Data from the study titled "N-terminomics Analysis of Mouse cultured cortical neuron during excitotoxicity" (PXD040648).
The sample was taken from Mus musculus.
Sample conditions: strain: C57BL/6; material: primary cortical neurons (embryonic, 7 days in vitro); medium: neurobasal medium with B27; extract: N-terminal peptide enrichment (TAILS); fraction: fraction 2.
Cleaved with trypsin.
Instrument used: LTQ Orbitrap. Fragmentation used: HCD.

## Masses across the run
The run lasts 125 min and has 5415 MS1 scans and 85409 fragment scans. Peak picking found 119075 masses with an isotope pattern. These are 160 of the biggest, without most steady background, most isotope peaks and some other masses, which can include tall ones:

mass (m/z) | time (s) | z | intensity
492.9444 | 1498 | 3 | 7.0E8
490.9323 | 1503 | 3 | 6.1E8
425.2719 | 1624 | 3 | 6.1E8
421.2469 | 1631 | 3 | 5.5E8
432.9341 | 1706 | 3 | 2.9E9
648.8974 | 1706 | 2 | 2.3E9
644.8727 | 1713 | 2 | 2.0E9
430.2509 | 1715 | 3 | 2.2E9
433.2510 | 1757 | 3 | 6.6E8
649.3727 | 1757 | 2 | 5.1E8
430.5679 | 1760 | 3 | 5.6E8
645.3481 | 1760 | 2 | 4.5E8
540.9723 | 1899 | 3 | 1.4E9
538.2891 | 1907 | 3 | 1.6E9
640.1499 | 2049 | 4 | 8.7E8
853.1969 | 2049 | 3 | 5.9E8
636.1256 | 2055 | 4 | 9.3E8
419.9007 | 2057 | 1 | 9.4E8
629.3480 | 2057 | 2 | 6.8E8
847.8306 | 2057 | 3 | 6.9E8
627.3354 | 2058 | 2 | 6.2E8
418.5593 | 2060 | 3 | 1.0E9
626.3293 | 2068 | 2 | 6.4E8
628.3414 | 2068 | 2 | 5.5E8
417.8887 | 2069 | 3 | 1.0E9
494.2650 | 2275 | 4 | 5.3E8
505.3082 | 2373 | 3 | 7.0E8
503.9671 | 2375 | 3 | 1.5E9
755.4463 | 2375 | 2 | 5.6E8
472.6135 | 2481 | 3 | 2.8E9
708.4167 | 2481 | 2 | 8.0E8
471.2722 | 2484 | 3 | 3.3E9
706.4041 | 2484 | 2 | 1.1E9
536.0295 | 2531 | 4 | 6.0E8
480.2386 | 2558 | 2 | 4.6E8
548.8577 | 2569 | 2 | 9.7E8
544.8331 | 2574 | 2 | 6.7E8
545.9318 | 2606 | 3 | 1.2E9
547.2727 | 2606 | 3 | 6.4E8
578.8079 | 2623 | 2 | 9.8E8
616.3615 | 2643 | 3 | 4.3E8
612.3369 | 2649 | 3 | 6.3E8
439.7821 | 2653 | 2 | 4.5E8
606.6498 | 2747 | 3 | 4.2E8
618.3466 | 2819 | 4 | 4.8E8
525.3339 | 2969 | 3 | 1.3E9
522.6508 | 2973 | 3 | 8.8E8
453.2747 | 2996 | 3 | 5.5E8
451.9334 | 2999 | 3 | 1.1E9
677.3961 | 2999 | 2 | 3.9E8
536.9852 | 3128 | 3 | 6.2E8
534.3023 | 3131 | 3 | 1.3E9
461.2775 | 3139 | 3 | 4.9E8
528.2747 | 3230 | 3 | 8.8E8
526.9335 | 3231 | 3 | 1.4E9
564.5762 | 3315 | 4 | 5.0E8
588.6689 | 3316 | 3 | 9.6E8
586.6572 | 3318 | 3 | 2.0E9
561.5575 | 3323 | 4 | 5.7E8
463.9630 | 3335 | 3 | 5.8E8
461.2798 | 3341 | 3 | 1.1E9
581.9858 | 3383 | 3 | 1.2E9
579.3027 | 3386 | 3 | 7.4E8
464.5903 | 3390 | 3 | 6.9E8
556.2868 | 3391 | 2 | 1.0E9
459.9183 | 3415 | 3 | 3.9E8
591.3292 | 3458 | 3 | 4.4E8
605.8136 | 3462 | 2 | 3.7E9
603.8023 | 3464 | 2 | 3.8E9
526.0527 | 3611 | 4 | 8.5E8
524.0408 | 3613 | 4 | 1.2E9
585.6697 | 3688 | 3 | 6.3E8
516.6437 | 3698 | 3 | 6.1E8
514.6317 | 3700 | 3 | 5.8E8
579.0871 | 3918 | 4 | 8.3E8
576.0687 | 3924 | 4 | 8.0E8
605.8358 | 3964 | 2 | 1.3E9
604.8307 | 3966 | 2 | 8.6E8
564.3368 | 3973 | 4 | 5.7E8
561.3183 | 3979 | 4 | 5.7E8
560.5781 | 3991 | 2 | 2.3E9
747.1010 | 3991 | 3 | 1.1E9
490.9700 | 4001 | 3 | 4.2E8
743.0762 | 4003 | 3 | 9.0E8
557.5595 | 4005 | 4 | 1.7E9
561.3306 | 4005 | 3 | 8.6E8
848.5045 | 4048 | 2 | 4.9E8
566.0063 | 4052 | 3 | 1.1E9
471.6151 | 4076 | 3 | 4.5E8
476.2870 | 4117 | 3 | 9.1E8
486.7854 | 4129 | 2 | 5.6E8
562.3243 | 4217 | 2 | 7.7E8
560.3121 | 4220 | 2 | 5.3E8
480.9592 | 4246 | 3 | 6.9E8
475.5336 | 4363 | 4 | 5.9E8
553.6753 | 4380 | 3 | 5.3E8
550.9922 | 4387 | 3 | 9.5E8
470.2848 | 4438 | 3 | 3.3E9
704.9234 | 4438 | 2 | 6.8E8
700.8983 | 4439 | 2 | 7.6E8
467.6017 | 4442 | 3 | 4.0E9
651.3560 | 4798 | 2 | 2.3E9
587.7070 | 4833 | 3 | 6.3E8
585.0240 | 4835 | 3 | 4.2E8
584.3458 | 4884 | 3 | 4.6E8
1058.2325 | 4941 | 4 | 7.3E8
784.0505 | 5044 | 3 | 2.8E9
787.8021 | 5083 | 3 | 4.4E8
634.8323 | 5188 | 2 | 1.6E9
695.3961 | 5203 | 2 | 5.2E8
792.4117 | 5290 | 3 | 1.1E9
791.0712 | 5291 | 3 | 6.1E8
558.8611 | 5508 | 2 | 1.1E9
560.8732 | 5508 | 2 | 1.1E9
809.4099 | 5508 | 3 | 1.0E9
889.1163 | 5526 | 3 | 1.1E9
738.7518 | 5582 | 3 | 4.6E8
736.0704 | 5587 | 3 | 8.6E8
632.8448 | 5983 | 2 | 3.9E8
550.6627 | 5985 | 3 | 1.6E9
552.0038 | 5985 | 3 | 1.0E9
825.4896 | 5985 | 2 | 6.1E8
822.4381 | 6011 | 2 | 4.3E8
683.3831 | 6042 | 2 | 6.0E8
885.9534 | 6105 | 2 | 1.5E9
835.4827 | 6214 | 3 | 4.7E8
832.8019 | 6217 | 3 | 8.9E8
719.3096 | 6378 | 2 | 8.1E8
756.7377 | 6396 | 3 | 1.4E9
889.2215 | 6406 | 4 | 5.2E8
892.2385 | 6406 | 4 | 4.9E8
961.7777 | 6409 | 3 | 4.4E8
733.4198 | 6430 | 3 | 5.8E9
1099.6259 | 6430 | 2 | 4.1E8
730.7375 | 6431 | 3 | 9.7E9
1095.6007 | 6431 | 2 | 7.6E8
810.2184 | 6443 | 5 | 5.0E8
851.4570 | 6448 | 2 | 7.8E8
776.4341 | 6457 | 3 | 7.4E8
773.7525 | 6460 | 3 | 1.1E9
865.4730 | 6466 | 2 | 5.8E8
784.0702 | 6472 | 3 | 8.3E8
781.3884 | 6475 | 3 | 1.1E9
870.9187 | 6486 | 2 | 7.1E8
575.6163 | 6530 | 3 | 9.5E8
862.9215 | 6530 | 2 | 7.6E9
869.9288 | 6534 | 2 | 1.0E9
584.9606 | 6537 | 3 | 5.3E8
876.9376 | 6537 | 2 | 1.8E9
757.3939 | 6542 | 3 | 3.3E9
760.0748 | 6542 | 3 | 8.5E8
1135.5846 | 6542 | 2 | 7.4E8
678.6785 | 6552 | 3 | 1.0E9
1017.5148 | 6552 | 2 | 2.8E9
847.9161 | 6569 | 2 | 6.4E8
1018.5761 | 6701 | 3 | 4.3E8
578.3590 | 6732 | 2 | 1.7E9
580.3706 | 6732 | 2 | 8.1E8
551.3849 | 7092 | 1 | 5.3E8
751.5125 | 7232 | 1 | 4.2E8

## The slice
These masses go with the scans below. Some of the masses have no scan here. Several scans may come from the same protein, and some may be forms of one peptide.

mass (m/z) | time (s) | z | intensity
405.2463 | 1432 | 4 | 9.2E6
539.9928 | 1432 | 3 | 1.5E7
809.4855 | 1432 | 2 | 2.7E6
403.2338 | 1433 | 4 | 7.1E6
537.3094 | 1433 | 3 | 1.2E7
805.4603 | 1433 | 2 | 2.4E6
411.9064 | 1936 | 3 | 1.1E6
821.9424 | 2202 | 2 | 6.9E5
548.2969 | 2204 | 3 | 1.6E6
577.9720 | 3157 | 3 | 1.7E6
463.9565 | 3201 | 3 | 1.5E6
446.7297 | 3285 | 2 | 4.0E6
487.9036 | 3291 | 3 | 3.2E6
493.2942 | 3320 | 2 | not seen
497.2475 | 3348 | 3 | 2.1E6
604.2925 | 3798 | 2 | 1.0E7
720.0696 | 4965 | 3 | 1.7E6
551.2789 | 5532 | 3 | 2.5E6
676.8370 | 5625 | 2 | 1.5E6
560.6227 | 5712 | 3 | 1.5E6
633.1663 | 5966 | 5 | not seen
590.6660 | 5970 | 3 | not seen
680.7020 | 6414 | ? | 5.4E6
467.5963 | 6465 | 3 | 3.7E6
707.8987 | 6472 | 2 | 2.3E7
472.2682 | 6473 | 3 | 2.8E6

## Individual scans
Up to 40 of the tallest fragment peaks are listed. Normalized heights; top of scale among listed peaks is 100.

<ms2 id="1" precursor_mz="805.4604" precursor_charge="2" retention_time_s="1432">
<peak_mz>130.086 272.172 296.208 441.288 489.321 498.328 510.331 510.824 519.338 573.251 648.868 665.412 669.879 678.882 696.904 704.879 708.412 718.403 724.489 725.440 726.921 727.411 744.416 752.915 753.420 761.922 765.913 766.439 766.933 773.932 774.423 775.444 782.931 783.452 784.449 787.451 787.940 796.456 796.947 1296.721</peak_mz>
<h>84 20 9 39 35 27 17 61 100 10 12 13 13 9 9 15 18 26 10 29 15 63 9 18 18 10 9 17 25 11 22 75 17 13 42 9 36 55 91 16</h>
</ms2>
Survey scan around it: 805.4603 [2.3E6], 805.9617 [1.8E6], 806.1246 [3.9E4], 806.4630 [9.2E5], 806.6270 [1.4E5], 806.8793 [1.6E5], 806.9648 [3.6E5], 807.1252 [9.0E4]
Peak labels:
130.086 a1
272.172 y2
510.331 y8-H2O(2+)
510.824 y8-NH3(2+)
519.338 y8(2+)
573.251 b6
669.879 b12(2+)
708.412 y6-NH3
718.403 b13(2+)
725.440 y6
726.921 y13(2+)
796.456 prec-H2O(2+)
796.947 prec-NH3(2+)
Possible peptides:
  (+28.03)-ESAAADK(+28.03)RPTVRPR: 40%
From: NADH dehydrogenase [ubiquinone] iron-sulfur protein 3, mitochondrial (Ndufs3, Q9DCT2), if the peptide is right

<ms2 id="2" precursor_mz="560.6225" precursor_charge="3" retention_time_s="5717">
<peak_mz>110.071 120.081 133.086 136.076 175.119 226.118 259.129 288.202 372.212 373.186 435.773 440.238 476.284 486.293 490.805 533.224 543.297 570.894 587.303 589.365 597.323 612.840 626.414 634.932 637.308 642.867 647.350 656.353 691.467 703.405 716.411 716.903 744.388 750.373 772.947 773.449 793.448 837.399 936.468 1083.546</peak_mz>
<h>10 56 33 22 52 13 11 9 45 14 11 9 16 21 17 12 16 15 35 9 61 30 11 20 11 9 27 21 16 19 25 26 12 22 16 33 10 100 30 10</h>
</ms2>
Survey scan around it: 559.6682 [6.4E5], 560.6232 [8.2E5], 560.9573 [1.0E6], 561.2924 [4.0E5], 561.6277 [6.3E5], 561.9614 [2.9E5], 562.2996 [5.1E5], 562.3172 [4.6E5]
Peak labels:
110.071 Imm-H
120.081 Imm-F
136.076 Imm-Y
175.119 y1
226.118 internal PQ
259.129 b2
372.212 b3
373.186 internal PQF
440.238 y3
587.303 y4
597.323 b5
744.388 b6
750.373 y5
837.399 y6
936.468 y7
1083.546 y8
Possible peptides:
  (+28.03)-TELPQFVSYFQHR: 90%
From: Tubulin--tyrosine ligase-like protein 12 (Ttll12, Q3UDE2)

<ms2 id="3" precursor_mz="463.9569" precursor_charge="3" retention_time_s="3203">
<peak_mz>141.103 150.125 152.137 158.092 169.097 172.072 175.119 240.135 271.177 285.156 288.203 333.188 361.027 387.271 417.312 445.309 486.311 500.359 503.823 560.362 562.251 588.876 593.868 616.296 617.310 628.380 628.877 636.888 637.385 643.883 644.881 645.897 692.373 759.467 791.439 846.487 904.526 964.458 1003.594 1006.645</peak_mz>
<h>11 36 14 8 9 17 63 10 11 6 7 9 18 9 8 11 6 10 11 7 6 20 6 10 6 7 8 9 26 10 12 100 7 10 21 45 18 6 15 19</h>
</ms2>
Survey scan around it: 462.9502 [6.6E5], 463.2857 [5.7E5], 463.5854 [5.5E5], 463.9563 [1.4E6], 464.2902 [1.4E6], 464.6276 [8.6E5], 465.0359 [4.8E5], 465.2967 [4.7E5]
Peak labels: no assignments
Possible peptides: no confident match

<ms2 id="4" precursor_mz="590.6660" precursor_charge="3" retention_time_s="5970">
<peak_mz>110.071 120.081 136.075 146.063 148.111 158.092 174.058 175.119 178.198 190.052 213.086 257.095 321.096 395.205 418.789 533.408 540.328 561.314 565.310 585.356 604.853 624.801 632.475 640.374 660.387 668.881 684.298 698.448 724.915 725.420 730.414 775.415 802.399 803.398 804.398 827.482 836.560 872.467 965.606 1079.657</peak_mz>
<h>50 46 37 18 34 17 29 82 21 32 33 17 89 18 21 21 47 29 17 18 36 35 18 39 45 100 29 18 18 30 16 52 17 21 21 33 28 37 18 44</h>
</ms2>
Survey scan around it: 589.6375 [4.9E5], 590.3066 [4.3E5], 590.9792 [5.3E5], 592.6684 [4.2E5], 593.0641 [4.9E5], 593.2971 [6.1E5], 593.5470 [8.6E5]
Peak labels:
158.092 y1-NH3
175.119 y1
561.314 y4
585.356 b5
660.387 y5
698.448 b6
775.415 y6
827.482 b7
872.467 y7
Possible peptides:
  LDSK(+28.03)LLEAPDVLC(+57.02)LR: 85%
From: Ribosomal protein S6 kinase delta-1 (Rps6kc1, Q8BLK9)

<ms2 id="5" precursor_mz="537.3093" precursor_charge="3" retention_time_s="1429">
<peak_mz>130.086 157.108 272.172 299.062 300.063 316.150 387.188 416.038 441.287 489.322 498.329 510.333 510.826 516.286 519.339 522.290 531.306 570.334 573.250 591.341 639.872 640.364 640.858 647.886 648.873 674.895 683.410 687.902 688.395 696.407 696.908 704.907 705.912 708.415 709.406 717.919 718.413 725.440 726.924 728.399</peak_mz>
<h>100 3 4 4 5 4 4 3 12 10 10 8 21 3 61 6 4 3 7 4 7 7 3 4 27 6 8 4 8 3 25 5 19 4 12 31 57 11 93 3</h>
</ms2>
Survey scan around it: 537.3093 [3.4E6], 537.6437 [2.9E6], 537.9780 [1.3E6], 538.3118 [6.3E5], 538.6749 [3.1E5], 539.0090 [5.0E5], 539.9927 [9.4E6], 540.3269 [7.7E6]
Peak labels:
130.086 a1
157.108 y1-H2O
272.172 y2
316.150 b3
387.188 b4
510.333 y8-H2O(2+)
510.826 y8-NH3(2+)
519.339 y8(2+)
531.306 prec-H2O(3+)
573.250 b6
647.886 y11(2+)
674.895 y12-NH3(2+)
683.410 y12(2+)
708.415 y6-NH3
709.406 b13-H2O(2+)
717.919 y13-H2O(2+)
725.440 y6
726.924 y13(2+)
Possible peptides:
  (+28.03)-ESAAADK(+28.03)RPTVRPR: 90%
From: NADH dehydrogenase [ubiquinone] iron-sulfur protein 3, mitochondrial (Ndufs3, Q9DCT2)

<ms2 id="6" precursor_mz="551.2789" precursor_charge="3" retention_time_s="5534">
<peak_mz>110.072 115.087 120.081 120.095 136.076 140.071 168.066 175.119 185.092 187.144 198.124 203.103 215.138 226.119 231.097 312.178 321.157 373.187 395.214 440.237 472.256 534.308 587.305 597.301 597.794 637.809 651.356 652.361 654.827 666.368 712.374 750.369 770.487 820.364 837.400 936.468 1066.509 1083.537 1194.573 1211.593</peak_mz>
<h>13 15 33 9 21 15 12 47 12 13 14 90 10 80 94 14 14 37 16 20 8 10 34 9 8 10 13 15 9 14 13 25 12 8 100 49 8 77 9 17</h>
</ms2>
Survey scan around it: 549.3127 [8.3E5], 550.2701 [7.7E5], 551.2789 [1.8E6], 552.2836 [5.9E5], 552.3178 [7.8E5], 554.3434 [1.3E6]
Against scan 2, this peptide measures about 28.03 Da lighter. The peaks in common include scan 2's y1, y3, y4, y5, y6, y7 and y8. Shifted by that mass: that scan's b2 to 231.097.
Peak labels:
110.072 Imm-H
120.081 Imm-F
136.076 Imm-Y
175.119 y1
198.124 internal PQ-CO
203.103 a2
226.119 internal PQ
231.097 b2
312.178 y2
373.187 internal PQF
440.237 y3
472.256 internal PQFV
587.305 y4
597.301 y9-H2O(2+)
597.794 y9-NH3(2+)
654.827 y10(2+)
750.369 y5
837.400 y6
936.468 y7
1066.509 y8-NH3
1083.537 y8
1194.573 b10-H2O
1211.593 y9
Possible peptides:
  TELPQFVSYFQHR: 99%
From: Tubulin--tyrosine ligase-like protein 12 (Ttll12, Q3UDE2)

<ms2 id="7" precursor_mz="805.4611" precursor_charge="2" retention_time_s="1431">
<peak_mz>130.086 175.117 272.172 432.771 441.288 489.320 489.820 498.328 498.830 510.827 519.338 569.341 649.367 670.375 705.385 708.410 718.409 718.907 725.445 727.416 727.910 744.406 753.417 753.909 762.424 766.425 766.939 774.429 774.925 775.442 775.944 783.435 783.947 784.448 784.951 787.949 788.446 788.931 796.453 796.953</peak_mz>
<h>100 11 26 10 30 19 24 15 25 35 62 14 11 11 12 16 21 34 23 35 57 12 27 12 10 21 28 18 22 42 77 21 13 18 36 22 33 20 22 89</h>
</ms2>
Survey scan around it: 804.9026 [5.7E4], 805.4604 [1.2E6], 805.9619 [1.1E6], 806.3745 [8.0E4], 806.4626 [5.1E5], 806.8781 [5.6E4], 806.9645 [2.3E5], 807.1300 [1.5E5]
Peak labels:
130.086 a1
175.117 y1
272.172 y2
510.827 y8-NH3(2+)
519.338 y8(2+)
708.410 y6-NH3
718.409 b13(2+)
718.907 b13(2+) iso1
725.445 y6
796.453 prec-H2O(2+)
796.953 prec-NH3(2+)
Possible peptides:
  (+28.03)-ESAAADK(+28.03)RPTVRPR: 40%
From: NADH dehydrogenase [ubiquinone] iron-sulfur protein 3, mitochondrial (Ndufs3, Q9DCT2), if the peptide is right

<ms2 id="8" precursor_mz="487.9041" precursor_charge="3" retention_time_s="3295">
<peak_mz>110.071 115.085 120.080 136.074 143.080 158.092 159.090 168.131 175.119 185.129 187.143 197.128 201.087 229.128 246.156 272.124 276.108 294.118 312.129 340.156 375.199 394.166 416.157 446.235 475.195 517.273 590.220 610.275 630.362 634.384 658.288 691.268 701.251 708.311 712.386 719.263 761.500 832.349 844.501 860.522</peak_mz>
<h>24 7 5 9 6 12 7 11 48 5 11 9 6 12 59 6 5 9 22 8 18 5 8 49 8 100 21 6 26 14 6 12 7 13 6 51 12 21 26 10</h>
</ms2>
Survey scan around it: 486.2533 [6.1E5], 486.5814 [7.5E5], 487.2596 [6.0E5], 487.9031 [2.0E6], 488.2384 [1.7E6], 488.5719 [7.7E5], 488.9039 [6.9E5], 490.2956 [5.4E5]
Peak labels:
110.071 Imm-H
115.085 internal AA-CO
136.074 Imm-Y
143.080 internal AA
158.092 y1-NH3
175.119 y1
185.129 internal LA
201.087 internal AE
229.128 y2-NH3
246.156 y2
272.124 internal AAE
294.118 b3-H2O
312.129 b3
375.199 y3
416.157 internal HYD
446.235 y4
475.195 b4
517.273 y5
590.220 b5
630.362 y6
691.268 a6
701.251 b6-H2O
719.263 b6
832.349 b7
Possible peptides:
  SSHYDELLAAEAR: 99%
From: Staphylococcal nuclease domain-containing protein 1 (Snd1, Q78PY7)

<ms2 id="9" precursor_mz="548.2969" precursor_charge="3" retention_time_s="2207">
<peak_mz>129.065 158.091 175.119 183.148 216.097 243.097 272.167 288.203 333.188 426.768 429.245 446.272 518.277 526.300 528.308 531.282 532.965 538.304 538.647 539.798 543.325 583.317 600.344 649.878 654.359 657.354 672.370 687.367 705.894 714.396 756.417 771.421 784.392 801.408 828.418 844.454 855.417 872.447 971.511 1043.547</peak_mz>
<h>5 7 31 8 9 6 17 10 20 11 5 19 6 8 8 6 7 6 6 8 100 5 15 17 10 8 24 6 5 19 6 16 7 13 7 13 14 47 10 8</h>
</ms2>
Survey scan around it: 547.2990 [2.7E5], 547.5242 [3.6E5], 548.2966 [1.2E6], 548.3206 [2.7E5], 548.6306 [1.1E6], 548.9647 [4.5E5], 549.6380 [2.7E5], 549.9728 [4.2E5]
Peak labels:
129.065 internal GA
158.091 y1-NH3
175.119 y1
216.097 b2
272.167 y5(2+)
333.188 y3
429.245 y4-NH3
446.272 y4
526.300 y5-NH3
543.325 y5
649.878 y13(2+)
654.359 y6-H2O
672.370 y6
687.367 b6
714.396 y14(2+)
801.408 b8
844.454 a9
855.417 b9-NH3
872.447 b9
971.511 b10
1043.547 y11
Possible peptides:
  TNEVK(+28.03)SGGAVEPLGTR: 85%
From: Zinc finger protein ZPR1 (Zpr1, Q62384)

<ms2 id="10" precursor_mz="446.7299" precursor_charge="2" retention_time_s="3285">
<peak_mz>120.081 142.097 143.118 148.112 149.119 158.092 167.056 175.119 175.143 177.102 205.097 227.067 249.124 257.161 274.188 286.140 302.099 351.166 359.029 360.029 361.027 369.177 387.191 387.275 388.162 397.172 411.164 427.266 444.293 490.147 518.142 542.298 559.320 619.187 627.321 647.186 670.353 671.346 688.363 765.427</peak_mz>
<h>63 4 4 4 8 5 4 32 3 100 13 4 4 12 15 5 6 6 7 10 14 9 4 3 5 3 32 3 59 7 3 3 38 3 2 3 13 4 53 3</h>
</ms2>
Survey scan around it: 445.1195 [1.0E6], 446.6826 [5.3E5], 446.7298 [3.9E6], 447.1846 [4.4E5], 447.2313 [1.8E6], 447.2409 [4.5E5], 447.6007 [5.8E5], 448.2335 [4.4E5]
Peak labels:
120.081 Imm-F
158.092 y1-NH3
175.119 y1
177.102 a2
205.097 b2
257.161 y2-NH3
274.188 y2
286.140 internal DGI
302.099 internal EDG
387.275 y3
427.266 y4-NH3
444.293 y4
542.298 y5-NH3
559.320 y5
670.353 y6-H2O
688.363 y6
Possible peptides:
  GFEDGIVR: 99%
From: NFU1 iron-sulfur cluster scaffold homolog, mitochondrial (Nfu1, Q9QZ23)

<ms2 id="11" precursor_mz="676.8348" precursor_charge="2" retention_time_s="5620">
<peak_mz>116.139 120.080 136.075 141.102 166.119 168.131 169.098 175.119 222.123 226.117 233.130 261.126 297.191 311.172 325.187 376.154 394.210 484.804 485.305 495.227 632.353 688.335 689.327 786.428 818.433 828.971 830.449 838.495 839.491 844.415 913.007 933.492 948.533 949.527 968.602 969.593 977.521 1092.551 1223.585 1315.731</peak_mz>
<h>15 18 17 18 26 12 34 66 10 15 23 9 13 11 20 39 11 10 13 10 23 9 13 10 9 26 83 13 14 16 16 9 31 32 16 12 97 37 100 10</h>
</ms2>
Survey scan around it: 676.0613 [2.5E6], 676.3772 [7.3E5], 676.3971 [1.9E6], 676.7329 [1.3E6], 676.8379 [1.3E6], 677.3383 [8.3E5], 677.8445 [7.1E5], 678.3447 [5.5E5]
Peak labels:
120.080 Imm-F
141.102 internal PA-CO
169.098 internal PA
175.119 y1
233.130 a2
261.126 b2
311.172 internal PAAA
376.154 b3
632.353 y6
830.449 y8
977.521 y9
1092.551 y10
1223.585 y11
Possible peptides:
  (+28.03)-TMDFPTPAAAFR: 90%
From: NFU1 iron-sulfur cluster scaffold homolog, mitochondrial (Nfu1, Q9QZ23)

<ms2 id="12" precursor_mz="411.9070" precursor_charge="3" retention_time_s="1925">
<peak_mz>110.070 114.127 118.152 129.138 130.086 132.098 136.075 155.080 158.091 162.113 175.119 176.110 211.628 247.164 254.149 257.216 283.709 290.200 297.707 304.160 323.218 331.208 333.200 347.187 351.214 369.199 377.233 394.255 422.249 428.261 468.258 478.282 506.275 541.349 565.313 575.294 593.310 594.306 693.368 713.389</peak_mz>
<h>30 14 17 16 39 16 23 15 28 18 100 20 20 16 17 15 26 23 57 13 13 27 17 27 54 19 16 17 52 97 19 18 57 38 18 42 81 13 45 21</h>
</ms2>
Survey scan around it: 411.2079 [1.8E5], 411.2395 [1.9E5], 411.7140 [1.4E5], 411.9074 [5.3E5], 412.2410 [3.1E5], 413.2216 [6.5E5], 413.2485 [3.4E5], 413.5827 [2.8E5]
Peak labels:
110.070 Imm-H
129.138 a1
155.080 internal PG
158.091 y1-NH3
175.119 y1
176.110 b3(2+)
211.628 b4(2+)
254.149 internal PGV
323.218 a3
331.208 y3
333.200 b3-H2O
347.187 b7(2+)
351.214 b3
394.255 a4
422.249 b4
428.261 y4
541.349 y5
693.368 b7
713.389 y7
Possible peptides:
  K(+28.03)GHAVGDIPGVR: 65%
  (+28.03)-KGHAVGDIPGVR: 25%
Positional isomers that this scan does not fully resolve.
From: Small ribosomal subunit protein uS12 (Rps23, P62267)

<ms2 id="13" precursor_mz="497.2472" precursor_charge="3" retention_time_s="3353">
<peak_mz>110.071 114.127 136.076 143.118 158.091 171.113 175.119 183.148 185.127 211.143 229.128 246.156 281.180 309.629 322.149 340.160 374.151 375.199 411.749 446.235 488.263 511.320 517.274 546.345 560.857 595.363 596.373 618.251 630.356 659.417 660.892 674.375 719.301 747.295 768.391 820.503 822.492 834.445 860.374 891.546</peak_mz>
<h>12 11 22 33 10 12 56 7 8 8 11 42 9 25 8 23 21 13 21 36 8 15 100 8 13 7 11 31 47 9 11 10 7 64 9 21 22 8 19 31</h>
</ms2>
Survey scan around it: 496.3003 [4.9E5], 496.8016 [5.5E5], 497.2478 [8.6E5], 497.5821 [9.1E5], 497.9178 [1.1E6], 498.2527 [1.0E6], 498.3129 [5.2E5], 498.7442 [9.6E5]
Relative to scan 8, the neutral mass is about 28.03 Da heavier. Recurring here: that scan's y1, y2, y3, y4, y5 and y6. Shifted by that mass: that scan's b3 to 340.160, b5 to 618.251, b6 to 747.295, b7 to 860.374.
Peak labels:
110.071 Imm-H
136.076 Imm-Y
158.091 y1-NH3
175.119 y1
185.127 internal LA
229.128 y2-NH3
246.156 y2
309.629 b5(2+)
322.149 b3-H2O
340.160 b3
374.151 b6(2+)
375.199 y3
446.235 y4
517.274 y5
618.251 b5
630.356 y6
719.301 a6
747.295 b6
860.374 b7
Possible peptides:
  (+28.03)-SSHYDELLAAEAR: 90%
From: Staphylococcal nuclease domain-containing protein 1 (Snd1, Q78PY7)

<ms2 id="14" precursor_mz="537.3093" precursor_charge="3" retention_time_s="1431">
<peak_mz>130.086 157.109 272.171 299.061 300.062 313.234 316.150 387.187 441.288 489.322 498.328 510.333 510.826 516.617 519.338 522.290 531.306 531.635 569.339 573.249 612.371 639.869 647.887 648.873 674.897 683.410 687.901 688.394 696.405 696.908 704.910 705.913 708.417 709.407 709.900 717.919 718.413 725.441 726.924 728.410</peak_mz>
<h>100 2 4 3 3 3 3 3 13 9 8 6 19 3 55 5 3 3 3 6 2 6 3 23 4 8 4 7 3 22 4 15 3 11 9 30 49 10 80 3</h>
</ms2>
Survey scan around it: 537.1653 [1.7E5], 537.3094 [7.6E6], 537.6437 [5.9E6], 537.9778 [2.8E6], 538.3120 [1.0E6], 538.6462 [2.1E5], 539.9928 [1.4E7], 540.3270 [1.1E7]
The same precursor as scan 5 and at about the same time. The peaks in common include that scan's b4, b6, y2, y6, y8(2+), y11(2+), y12(2+) and y13(2+).
Peak labels:
130.086 a1
157.109 y1-H2O
272.171 y2
313.234 internal K(+28.03)R
316.150 b3
387.187 b4
510.333 y8-H2O(2+)
510.826 y8-NH3(2+)
519.338 y8(2+)
531.306 prec-H2O(3+)
531.635 prec-NH3(3+)
573.249 b6
612.371 y10(2+)
647.887 y11(2+)
674.897 y12-NH3(2+)
683.410 y12(2+)
708.417 y6-NH3
709.407 b13-H2O(2+)
709.900 b13-NH3(2+)
717.919 y13-H2O(2+)
718.413 b13(2+)
725.441 y6
726.924 y13(2+)
Possible peptides:
  (+28.03)-ESAAADK(+28.03)RPTVRPR: 90%
From: NADH dehydrogenase [ubiquinone] iron-sulfur protein 3, mitochondrial (Ndufs3, Q9DCT2)

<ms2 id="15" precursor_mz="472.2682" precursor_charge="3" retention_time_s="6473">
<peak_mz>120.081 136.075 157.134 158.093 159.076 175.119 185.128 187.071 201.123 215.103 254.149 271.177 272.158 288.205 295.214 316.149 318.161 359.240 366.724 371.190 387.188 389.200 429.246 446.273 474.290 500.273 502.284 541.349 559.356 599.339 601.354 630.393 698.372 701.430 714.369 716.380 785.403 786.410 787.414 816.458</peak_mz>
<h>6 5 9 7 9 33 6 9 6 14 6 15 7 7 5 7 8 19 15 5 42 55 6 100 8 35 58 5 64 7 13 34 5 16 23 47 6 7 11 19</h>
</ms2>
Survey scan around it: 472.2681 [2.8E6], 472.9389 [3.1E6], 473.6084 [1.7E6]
Peak labels:
157.134 internal AI-CO
158.093 y1-NH3
159.076 internal SA
175.119 y1
185.128 internal AI
187.071 internal GE
201.123 internal LS
215.103 internal VD
271.177 y2-NH3
288.205 y2
316.149 b3
359.240 y3
371.190 internal GEAI
387.188 b4
429.246 y4-NH3
446.273 y4
500.273 b5
541.349 y5-H2O
559.356 y5
599.339 b6
630.393 y6
701.430 y7
714.369 b7
785.403 b8
816.458 y8
Possible peptides:
  (+28.03)-TGEAIVDAALSALR: 90%
From: Protein disulfide-isomerase A6 (Pdia6, Q922R8)

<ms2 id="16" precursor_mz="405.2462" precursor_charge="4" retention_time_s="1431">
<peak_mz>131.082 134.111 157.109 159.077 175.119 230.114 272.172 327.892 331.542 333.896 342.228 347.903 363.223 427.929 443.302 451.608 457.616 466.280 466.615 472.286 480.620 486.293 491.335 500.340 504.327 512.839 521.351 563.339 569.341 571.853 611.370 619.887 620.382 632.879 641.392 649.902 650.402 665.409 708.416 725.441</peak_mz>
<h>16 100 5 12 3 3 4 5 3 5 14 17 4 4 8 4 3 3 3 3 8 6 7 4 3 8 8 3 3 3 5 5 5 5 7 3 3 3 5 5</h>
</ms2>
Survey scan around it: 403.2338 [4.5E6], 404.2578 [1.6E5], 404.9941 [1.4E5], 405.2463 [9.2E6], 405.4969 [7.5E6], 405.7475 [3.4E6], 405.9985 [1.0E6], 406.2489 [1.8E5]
Peak labels:
131.082 internal SA-CO
134.111 a1
157.109 y1-H2O
159.077 internal SA
175.119 y1
230.114 internal SAA
272.172 y2
347.903 y8(3+)
363.223 y6(2+)
486.293 y13(3+)
512.839 y8-NH3(2+)
521.351 y8(2+)
641.392 y11-NH3(2+)
649.902 y11(2+)
650.402 y11(2+) iso1
708.416 y6-NH3
725.441 y6
Possible peptides:
  (+32.06)-ESAAADK(+32.06)RPTVRPR: 40%
From: NADH dehydrogenase [ubiquinone] iron-sulfur protein 3, mitochondrial (Ndufs3, Q9DCT2), if the peptide is right

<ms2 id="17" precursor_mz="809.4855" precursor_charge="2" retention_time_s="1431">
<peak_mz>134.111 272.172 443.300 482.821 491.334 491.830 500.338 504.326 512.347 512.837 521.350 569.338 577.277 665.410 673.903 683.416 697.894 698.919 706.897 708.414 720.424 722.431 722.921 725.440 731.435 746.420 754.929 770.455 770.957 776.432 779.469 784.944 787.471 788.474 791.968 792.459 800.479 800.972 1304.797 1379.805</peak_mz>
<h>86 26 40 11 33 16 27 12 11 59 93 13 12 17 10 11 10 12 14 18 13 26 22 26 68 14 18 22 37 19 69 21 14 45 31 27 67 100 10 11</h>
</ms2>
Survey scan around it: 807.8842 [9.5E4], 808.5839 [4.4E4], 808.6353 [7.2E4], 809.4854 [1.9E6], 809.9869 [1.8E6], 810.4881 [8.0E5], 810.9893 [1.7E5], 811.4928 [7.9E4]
Peak labels:
134.111 a1
272.172 y2
512.347 y8-H2O(2+)
512.837 y8-NH3(2+)
521.350 y8(2+)
577.277 b6
673.903 b12(2+)
708.414 y6-NH3
720.424 y13-NH3(2+)
722.431 b13(2+)
725.440 y6
800.479 prec-H2O(2+)
800.972 prec-NH3(2+)
Possible peptides:
  (+32.06)-ESAAADK(+32.06)RPTVRPR: 40%
From: NADH dehydrogenase [ubiquinone] iron-sulfur protein 3, mitochondrial (Ndufs3, Q9DCT2), if the peptide is right

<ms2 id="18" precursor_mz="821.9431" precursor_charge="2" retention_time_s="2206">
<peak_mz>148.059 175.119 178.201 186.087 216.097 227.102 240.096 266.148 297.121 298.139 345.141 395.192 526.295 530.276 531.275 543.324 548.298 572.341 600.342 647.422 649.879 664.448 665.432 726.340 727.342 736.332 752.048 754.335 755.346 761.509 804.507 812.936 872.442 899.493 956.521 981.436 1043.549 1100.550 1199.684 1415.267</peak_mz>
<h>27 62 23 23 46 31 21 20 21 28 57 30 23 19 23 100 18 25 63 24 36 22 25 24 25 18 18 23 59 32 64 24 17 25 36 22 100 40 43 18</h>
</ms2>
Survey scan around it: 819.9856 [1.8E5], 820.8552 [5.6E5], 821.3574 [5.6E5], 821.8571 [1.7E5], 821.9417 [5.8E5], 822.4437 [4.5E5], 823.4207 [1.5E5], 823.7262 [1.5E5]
Same neutral mass as scan 9, in a different charge state and at about the same time. The peaks in common include scan 9's b2, b9, y1, y5, y11 and y13(2+).
Peak labels:
175.119 y1
186.087 internal GGA
216.097 b2
227.102 internal EP
345.141 b3
526.295 y5-NH3
543.324 y5
572.341 a5
600.342 b5
649.879 y13(2+)
812.936 prec-H2O(2+)
872.442 b9
899.493 y9
956.521 y10
1043.549 y11
1100.550 b11
1199.684 y12
Possible peptides:
  TNEVK(+28.03)SGGAVEPLGTR: 90%
From: Zinc finger protein ZPR1 (Zpr1, Q62384)

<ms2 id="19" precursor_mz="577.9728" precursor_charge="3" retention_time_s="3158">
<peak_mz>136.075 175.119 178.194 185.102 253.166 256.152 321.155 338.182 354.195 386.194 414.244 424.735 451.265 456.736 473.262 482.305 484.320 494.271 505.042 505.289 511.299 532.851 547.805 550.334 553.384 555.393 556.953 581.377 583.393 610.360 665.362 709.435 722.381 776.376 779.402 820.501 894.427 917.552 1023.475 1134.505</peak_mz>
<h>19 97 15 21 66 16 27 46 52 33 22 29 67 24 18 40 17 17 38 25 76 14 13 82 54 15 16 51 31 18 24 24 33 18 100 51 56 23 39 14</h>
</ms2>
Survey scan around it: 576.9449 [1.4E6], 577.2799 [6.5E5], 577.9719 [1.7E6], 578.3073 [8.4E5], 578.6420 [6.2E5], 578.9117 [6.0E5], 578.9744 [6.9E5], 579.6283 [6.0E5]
Peak labels:
136.075 Imm-Y
175.119 y1
321.155 y2-NH3
338.182 y2
451.265 y3
482.305 b4
550.334 y4
553.384 a5
581.377 b5
665.362 y5
709.435 b6
722.381 y6
779.402 y7
894.427 y8
1023.475 y9
1134.505 y10-NH3
Possible peptides:
  IR(+14.02)PTVQEDGGDVIYR: 60%
From: NFU1 iron-sulfur cluster scaffold homolog, mitochondrial (Nfu1, Q9QZ23), if the peptide is right

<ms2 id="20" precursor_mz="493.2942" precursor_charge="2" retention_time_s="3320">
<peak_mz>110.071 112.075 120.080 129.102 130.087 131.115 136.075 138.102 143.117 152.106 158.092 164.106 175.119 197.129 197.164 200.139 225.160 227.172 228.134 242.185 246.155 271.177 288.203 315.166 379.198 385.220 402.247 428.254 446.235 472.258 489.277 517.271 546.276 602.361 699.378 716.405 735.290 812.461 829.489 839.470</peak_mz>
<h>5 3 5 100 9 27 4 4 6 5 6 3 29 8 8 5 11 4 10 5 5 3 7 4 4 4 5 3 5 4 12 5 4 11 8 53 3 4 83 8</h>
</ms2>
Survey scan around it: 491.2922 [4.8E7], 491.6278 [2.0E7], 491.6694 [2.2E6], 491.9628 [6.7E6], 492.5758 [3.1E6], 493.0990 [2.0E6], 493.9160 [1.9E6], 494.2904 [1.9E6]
Peak labels:
129.102 a1
158.092 y1-NH3
175.119 y1
200.139 internal IN-CO
228.134 internal IN
242.185 a2
271.177 y2-NH3
288.203 y2
315.166 internal NLS
385.220 y3-NH3
402.247 y3
428.254 internal INLS
489.277 y4
602.361 y5
699.378 y6-NH3
716.405 y6
812.461 y7-NH3
829.489 y7
Possible peptides:
  (+28.03)-QINLSNIR: 90%
From: Staphylococcal nuclease domain-containing protein 1 (Snd1, Q78PY7)

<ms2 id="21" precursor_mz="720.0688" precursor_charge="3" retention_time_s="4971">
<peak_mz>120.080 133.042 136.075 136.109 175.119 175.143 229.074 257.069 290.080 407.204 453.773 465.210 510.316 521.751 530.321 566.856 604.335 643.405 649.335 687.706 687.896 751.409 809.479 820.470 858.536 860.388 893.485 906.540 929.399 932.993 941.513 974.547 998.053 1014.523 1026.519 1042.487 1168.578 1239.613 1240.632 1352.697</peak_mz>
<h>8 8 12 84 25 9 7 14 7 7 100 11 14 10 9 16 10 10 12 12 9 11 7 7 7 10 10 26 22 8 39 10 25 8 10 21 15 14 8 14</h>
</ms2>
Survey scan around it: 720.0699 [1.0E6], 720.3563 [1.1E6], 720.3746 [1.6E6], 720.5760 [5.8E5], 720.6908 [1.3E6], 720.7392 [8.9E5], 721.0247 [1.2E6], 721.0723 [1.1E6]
Peak labels:
120.080 Imm-F
133.042 Imm-C(cam)
136.109 a1
175.119 y1
530.321 internal PNTGK(+32.06)
604.335 y6
643.405 internal PNTGK(+32.06)L
751.409 y7
932.993 y18-NH3(2+)
941.513 y18(2+)
998.053 y19(2+)
1168.578 y11
1239.613 y12
1352.697 y13
Possible peptides:
  (+32.06)-MLPNTGK(+32.06)LAGC(+57.02)TVFITGASR: 40%
From: Hydroxysteroid dehydrogenase-like protein 2 (Hsdl2, Q2TPA8), if the peptide is right

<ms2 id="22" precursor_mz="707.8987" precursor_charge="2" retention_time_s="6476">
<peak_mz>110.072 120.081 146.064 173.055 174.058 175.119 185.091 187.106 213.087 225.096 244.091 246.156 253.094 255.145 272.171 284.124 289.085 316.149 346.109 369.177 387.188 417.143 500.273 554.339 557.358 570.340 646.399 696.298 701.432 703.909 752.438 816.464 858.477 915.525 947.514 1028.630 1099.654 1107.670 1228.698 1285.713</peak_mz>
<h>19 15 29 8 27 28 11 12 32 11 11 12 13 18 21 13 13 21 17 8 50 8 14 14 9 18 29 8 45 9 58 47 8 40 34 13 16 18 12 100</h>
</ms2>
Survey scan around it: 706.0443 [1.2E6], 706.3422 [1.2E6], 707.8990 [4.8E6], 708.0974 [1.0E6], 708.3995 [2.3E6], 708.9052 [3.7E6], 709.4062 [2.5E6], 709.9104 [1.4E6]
The same neutral mass as scan 15, at another charge and at about the same time. Shared peaks include that scan's b3, b4, b5, y1, y7 and y8.
Peak labels:
175.119 y1
187.106 b2
316.149 b3
369.177 b4-H2O
387.188 b4
500.273 b5
701.432 y7
816.464 y8
915.525 y9
1028.630 y10
1099.654 y11
1228.698 y12
1285.713 y13
Possible peptides:
  (+28.03)-TGEAIVDAALSALR: 90%
From: Protein disulfide-isomerase A6 (Pdia6, Q922R8)

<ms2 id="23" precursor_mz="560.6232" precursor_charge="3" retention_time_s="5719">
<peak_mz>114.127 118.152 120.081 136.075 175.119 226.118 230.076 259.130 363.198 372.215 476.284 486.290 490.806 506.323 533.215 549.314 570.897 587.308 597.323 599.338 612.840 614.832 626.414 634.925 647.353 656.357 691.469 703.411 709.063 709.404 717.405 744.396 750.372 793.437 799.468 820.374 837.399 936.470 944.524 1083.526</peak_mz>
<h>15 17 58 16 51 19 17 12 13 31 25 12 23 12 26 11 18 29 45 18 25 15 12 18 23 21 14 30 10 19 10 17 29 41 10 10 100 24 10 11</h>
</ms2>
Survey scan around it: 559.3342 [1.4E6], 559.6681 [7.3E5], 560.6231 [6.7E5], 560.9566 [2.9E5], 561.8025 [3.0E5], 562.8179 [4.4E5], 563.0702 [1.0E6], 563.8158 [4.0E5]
Same precursor as scan 2 and at about the same time. Shared peaks include scan 2's b5, b6, y1, y4, y5, y6, y7 and y8.
Peak labels:
120.081 Imm-F
136.075 Imm-Y
175.119 y1
226.118 internal PQ
259.130 b2
372.215 b3
587.308 y4
597.323 b5
744.396 b6
750.372 y5
820.374 y6-NH3
837.399 y6
936.470 y7
1083.526 y8
Possible peptides:
  (+28.03)-TELPQFVSYFQHR: 90%
From: Tubulin--tyrosine ligase-like protein 12 (Ttll12, Q3UDE2)

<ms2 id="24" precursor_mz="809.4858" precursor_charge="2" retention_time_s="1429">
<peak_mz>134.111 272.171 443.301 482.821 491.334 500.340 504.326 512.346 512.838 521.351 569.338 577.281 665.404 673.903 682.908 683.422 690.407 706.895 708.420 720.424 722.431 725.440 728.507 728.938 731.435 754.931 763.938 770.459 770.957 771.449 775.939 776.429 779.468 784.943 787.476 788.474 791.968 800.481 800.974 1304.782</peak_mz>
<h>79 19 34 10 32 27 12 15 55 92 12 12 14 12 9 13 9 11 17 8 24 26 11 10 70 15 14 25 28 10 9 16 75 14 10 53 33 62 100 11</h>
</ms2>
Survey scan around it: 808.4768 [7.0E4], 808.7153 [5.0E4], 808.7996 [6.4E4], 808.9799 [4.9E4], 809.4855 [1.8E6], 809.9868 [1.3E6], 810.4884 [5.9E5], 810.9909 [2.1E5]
Peak labels:
134.111 a1
272.171 y2
512.346 y8-H2O(2+)
512.838 y8-NH3(2+)
521.351 y8(2+)
577.281 b6
673.903 b12(2+)
708.420 y6-NH3
720.424 y13-NH3(2+)
722.431 b13(2+)
725.440 y6
728.938 y13(2+)
800.481 prec-H2O(2+)
800.974 prec-NH3(2+)
Possible peptides:
  (+32.06)-ESAAADK(+32.06)RPTVRPR: 40%
From: NADH dehydrogenase [ubiquinone] iron-sulfur protein 3, mitochondrial (Ndufs3, Q9DCT2), if the peptide is right

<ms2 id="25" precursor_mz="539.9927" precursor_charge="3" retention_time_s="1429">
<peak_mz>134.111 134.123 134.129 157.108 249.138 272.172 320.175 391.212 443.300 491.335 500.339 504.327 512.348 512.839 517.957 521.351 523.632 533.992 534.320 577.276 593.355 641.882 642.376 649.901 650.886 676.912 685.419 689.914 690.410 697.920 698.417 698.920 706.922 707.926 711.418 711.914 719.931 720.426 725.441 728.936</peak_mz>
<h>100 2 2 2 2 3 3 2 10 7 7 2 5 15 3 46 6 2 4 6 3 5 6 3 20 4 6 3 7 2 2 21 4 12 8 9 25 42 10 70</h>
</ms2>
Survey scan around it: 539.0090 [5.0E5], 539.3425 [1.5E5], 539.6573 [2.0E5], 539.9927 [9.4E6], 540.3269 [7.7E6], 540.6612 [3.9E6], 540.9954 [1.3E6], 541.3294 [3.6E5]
Peak labels:
134.111 a1
157.108 y1-H2O
249.138 b2
272.172 y2
320.175 b3
391.212 b4
512.348 y8-H2O(2+)
512.839 y8-NH3(2+)
521.351 y8(2+)
533.992 prec-H2O(3+)
534.320 prec-NH3(3+)
577.276 b6
649.901 y11(2+)
676.912 y12-NH3(2+)
685.419 y12(2+)
719.931 y13-H2O(2+)
720.426 y13-NH3(2+)
725.441 y6
728.936 y13(2+)
Possible peptides:
  (+32.06)-ESAAADK(+32.06)RPTVRPR: 90%
From: NADH dehydrogenase [ubiquinone] iron-sulfur protein 3, mitochondrial (Ndufs3, Q9DCT2)

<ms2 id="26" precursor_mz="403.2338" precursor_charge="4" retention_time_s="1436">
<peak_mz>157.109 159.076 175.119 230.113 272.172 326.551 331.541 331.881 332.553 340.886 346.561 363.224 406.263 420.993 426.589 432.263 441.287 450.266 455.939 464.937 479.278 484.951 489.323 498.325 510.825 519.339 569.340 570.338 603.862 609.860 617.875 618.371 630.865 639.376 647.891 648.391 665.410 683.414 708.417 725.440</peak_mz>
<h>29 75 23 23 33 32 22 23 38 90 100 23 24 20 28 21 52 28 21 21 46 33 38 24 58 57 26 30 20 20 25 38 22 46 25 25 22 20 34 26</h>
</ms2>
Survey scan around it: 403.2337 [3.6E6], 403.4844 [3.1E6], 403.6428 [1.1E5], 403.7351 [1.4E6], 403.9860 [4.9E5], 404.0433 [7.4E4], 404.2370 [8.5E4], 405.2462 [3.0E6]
The same neutral mass as scan 5, at another charge and at about the same time. Shared peaks include that scan's y2, y6, y8(2+), y11(2+) and y12(2+).
Peak labels:
157.109 y1-H2O
159.076 internal SA
175.119 y1
230.113 internal SAA
272.172 y2
346.561 y8(3+)
363.224 y6(2+)
432.263 y11(3+)
455.939 y12(3+)
479.278 b13(3+)
484.951 y13(3+)
510.825 y8-NH3(2+)
519.339 y8(2+)
603.862 y10-NH3(2+)
639.376 y11-NH3(2+)
647.891 y11(2+)
648.391 y11(2+) iso1
683.414 y12(2+)
708.417 y6-NH3
725.440 y6
Possible peptides:
  (+28.03)-ESAAADK(+28.03)RPTVRPR: 90%
From: NADH dehydrogenase [ubiquinone] iron-sulfur protein 3, mitochondrial (Ndufs3, Q9DCT2)

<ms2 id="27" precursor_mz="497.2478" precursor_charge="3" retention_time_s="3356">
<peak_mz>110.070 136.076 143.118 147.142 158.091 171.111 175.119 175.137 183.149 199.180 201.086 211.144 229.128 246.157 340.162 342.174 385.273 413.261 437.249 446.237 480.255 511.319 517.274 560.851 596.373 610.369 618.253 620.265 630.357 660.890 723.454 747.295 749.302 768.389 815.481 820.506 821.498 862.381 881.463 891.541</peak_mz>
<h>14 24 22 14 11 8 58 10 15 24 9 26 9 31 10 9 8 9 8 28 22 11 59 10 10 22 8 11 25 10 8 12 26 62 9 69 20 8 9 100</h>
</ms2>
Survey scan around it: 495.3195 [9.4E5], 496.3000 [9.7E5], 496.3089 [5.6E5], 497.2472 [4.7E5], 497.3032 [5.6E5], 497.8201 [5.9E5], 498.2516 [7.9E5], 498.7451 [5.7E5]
The same precursor as scan 13 and at about the same time. The peaks in common include scan 13's b3, b5, b6, y1, y2, y4, y5 and y6.
Peak labels:
110.070 Imm-H
136.076 Imm-Y
158.091 y1-NH3
175.119 y1
229.128 y2-NH3
246.157 y2
340.162 b3
446.237 y4
517.274 y5
618.253 b5
630.357 y6
747.295 b6
Possible peptides:
  (+28.03)-SSHYDELLAAEAR: 90%
From: Staphylococcal nuclease domain-containing protein 1 (Snd1, Q78PY7)

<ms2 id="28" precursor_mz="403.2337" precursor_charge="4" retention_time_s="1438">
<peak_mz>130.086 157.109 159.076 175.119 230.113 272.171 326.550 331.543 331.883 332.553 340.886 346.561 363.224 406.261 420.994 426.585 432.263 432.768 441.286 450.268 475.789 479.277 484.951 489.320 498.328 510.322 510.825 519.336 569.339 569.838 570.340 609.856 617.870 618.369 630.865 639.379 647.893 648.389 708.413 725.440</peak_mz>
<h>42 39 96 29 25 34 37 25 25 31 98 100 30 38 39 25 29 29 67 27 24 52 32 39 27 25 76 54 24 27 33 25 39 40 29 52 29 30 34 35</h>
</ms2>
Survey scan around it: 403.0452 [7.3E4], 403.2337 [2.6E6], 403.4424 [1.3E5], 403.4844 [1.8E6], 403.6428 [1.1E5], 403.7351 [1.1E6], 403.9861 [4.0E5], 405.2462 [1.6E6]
Peak labels:
130.086 a1
157.109 y1-H2O
159.076 internal SA
175.119 y1
230.113 internal SAA
272.171 y2
346.561 y8(3+)
363.224 y6(2+)
432.263 y11(3+)
432.768 y7-NH3(2+)
479.277 b13(3+)
484.951 y13(3+)
510.322 y4-NH3
510.825 y8-NH3(2+)
519.336 y8(2+)
639.379 y11-NH3(2+)
647.893 y11(2+)
648.389 y11(2+) iso1
708.413 y6-NH3
725.440 y6
Possible peptides:
  (+28.03)-ESAAADK(+28.03)RPTVRPR: 40%
From: NADH dehydrogenase [ubiquinone] iron-sulfur protein 3, mitochondrial (Ndufs3, Q9DCT2), if the peptide is right

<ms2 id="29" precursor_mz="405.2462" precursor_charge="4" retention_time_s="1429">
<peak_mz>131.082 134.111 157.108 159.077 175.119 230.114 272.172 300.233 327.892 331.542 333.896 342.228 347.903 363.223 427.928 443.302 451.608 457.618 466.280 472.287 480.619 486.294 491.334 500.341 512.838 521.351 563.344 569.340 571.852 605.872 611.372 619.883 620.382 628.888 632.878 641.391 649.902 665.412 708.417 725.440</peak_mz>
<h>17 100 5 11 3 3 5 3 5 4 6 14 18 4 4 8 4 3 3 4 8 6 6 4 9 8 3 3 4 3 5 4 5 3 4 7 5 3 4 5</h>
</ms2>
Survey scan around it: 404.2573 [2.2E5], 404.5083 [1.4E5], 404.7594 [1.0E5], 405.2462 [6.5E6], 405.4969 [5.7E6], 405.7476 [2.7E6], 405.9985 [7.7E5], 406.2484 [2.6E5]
Peak labels:
131.082 internal SA-CO
134.111 a1
157.108 y1-H2O
159.077 internal SA
175.119 y1
230.114 internal SAA
272.172 y2
347.903 y8(3+)
363.223 y6(2+)
486.294 y13(3+)
512.838 y8-NH3(2+)
521.351 y8(2+)
605.872 y10-NH3(2+)
641.391 y11-NH3(2+)
649.902 y11(2+)
708.417 y6-NH3
725.440 y6
Possible peptides:
  (+32.06)-ESAAADK(+32.06)RPTVRPR: 40%
From: NADH dehydrogenase [ubiquinone] iron-sulfur protein 3, mitochondrial (Ndufs3, Q9DCT2), if the peptide is right

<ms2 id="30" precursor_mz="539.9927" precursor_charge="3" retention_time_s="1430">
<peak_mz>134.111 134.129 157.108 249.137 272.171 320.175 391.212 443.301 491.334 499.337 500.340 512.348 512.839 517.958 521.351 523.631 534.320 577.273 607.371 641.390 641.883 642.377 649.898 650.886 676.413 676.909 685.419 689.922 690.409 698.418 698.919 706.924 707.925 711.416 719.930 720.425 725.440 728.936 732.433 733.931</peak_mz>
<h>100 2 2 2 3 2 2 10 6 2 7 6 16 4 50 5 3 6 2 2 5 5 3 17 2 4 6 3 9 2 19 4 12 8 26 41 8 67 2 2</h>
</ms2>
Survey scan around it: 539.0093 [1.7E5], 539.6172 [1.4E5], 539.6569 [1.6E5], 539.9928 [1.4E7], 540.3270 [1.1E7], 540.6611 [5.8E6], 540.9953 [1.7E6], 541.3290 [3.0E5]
Same precursor as scan 25 and at about the same time. The peaks in common include scan 25's b4, b6, y2, y6, y8(2+), y11(2+), y12(2+) and y13(2+).
Peak labels:
134.111 a1
157.108 y1-H2O
249.137 b2
272.171 y2
320.175 b3
391.212 b4
512.348 y8-H2O(2+)
512.839 y8-NH3(2+)
521.351 y8(2+)
534.320 prec-NH3(3+)
577.273 b6
641.390 y11-NH3(2+)
649.898 y11(2+)
676.413 y12-H2O(2+)
676.909 y12-NH3(2+)
685.419 y12(2+)
719.930 y13-H2O(2+)
720.425 y13-NH3(2+)
725.440 y6
728.936 y13(2+)
Possible peptides:
  (+32.06)-ESAAADK(+32.06)RPTVRPR: 90%
From: NADH dehydrogenase [ubiquinone] iron-sulfur protein 3, mitochondrial (Ndufs3, Q9DCT2)

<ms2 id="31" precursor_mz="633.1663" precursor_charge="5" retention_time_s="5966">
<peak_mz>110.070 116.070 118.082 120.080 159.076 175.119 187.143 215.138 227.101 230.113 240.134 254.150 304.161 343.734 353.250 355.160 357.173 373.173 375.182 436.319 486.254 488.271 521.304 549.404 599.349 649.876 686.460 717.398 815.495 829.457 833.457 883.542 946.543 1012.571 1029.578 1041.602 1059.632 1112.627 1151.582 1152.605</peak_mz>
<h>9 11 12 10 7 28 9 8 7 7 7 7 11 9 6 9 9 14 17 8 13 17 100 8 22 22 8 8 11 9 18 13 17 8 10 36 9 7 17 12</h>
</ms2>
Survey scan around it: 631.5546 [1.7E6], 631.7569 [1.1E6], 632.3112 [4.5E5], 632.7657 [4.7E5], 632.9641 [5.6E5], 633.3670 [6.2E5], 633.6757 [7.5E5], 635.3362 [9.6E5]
Peak labels:
110.070 Imm-H
159.076 internal TG
175.119 y1
187.143 internal IT-CO
215.138 internal IT
227.101 internal PE
230.113 internal TQ
254.150 internal GVP
343.734 y5(2+)
436.319 y3
521.304 y8(2+)
549.404 y4
599.349 y10(2+)
649.876 y11(2+)
686.460 y5
815.495 y6
1041.602 y8
Possible peptides:
  (+32.06)-DTQLITVDEK(+32.06)LDITTLTGVPEEHIK(+32.06)TR: 40%
From: NADH dehydrogenase [ubiquinone] iron-sulfur protein 4, mitochondrial (Ndufs4, Q9CXZ1), if the peptide is right

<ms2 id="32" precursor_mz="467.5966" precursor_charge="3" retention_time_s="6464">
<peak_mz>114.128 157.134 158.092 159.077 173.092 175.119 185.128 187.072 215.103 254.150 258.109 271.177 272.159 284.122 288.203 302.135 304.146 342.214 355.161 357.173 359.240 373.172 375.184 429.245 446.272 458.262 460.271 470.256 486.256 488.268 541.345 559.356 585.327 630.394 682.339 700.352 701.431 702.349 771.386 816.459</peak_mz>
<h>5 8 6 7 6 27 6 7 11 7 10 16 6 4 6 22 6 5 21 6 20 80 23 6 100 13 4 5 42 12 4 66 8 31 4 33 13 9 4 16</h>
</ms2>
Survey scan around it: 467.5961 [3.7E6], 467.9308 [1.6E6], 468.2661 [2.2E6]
Relative to scan 15, this peptide measures about 14.01 Da lighter. The peaks in common include scan 15's y1, y2, y3, y4, y5, y6, y7 and y8. Shifted by that mass: scan 15's b3 to 302.135, b4 to 373.172, b5 to 486.256, b6 to 585.327, b7 to 700.352.
Peak labels:
157.134 internal AI-CO
158.092 y1-NH3
159.077 b2
175.119 y1
185.128 internal AI
187.072 internal DA
215.103 internal E(+14.02)A
254.150 internal ALS-H2O
258.109 internal DAA
271.177 y2-NH3
272.159 internal ALS
284.122 b3-H2O
288.203 y2
302.135 b3
342.214 y3-NH3
355.161 b4-H2O
359.240 y3
373.172 b4
429.245 y4-NH3
446.272 y4
458.262 y9(2+)
486.256 b5
541.345 y5-H2O
559.356 y5
585.327 b6
630.394 y6
682.339 b7-H2O
700.352 b7
701.431 y7
771.386 b8
816.459 y8
Possible peptides:
  TGE(+14.02)AIVDAALSALR: 85%
From: Protein disulfide-isomerase A6 (Pdia6, Q922R8)

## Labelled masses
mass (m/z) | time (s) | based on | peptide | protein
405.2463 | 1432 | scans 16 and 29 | (+32.06)-ESAAADK(+32.06)RPTVRPR (only a guess) | Ndufs3, if the peptide is right
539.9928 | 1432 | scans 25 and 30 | (+32.06)-ESAAADK(+32.06)RPTVRPR | Ndufs3
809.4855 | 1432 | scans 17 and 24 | (+32.06)-ESAAADK(+32.06)RPTVRPR (only a guess) | Ndufs3, if the peptide is right
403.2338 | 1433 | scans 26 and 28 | (+28.03)-ESAAADK(+28.03)RPTVRPR | Ndufs3
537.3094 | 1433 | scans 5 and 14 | (+28.03)-ESAAADK(+28.03)RPTVRPR | Ndufs3
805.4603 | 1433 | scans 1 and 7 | (+28.03)-ESAAADK(+28.03)RPTVRPR (only a guess) | Ndufs3, if the peptide is right
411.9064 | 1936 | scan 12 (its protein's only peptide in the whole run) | K(+28.03)GHAVGDIPGVR (site uncertain) | Rps23 (rests on one peptide)
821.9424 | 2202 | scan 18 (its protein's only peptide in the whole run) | TNEVK(+28.03)SGGAVEPLGTR | Zpr1 (rests on one peptide)
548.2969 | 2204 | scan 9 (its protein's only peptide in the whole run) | TNEVK(+28.03)SGGAVEPLGTR | Zpr1 (rests on one peptide)
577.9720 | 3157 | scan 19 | IR(+14.02)PTVQEDGGDVIYR (uncertain) | Nfu1, if the peptide is right
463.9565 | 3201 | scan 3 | unlabelled | -
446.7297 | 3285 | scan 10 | GFEDGIVR | Nfu1
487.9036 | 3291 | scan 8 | SSHYDELLAAEAR | Snd1
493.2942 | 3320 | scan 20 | (+28.03)-QINLSNIR | Snd1
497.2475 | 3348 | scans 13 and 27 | (+28.03)-SSHYDELLAAEAR | Snd1
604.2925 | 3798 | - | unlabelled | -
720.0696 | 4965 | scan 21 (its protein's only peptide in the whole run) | (+32.06)-MLPNTGK(+32.06)LAGC(+57.02)TVFITGASR (only a guess) | Hsdl2, if the peptide is right (rests on one peptide)
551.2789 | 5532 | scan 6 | TELPQFVSYFQHR | Ttll12
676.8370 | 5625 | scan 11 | (+28.03)-TMDFPTPAAAFR | Nfu1
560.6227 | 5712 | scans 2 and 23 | (+28.03)-TELPQFVSYFQHR | Ttll12
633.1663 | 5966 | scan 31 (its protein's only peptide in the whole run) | (+32.06)-DTQLITVDEK(+32.06)LDITTLTGVPEEHIK(+32.06)TR (only a guess) | Ndufs4, if the peptide is right (rests on one peptide)
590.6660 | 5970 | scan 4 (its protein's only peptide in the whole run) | LDSK(+28.03)LLEAPDVLC(+57.02)LR | Rps6kc1 (rests on one peptide)
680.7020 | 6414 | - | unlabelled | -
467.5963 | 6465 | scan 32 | TGE(+14.02)AIVDAALSALR | Pdia6
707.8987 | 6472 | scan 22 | (+28.03)-TGEAIVDAALSALR | Pdia6
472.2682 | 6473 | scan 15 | (+28.03)-TGEAIVDAALSALR | Pdia6

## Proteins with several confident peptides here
- Scans 8, 13, 20 and 27: 2 peptides of Staphylococcal nuclease domain-containing protein 1 (Snd1, Q78PY7). These scans cover residues 48-55 and 473-485 of its 910 residues.
- Scans 10 and 11: 2 peptides of NFU1 iron-sulfur cluster scaffold homolog, mitochondrial (Nfu1, Q9QZ23). These scans cover residues 83-94 and 196-203 of its 255 residues. Scan 19 may belong here too.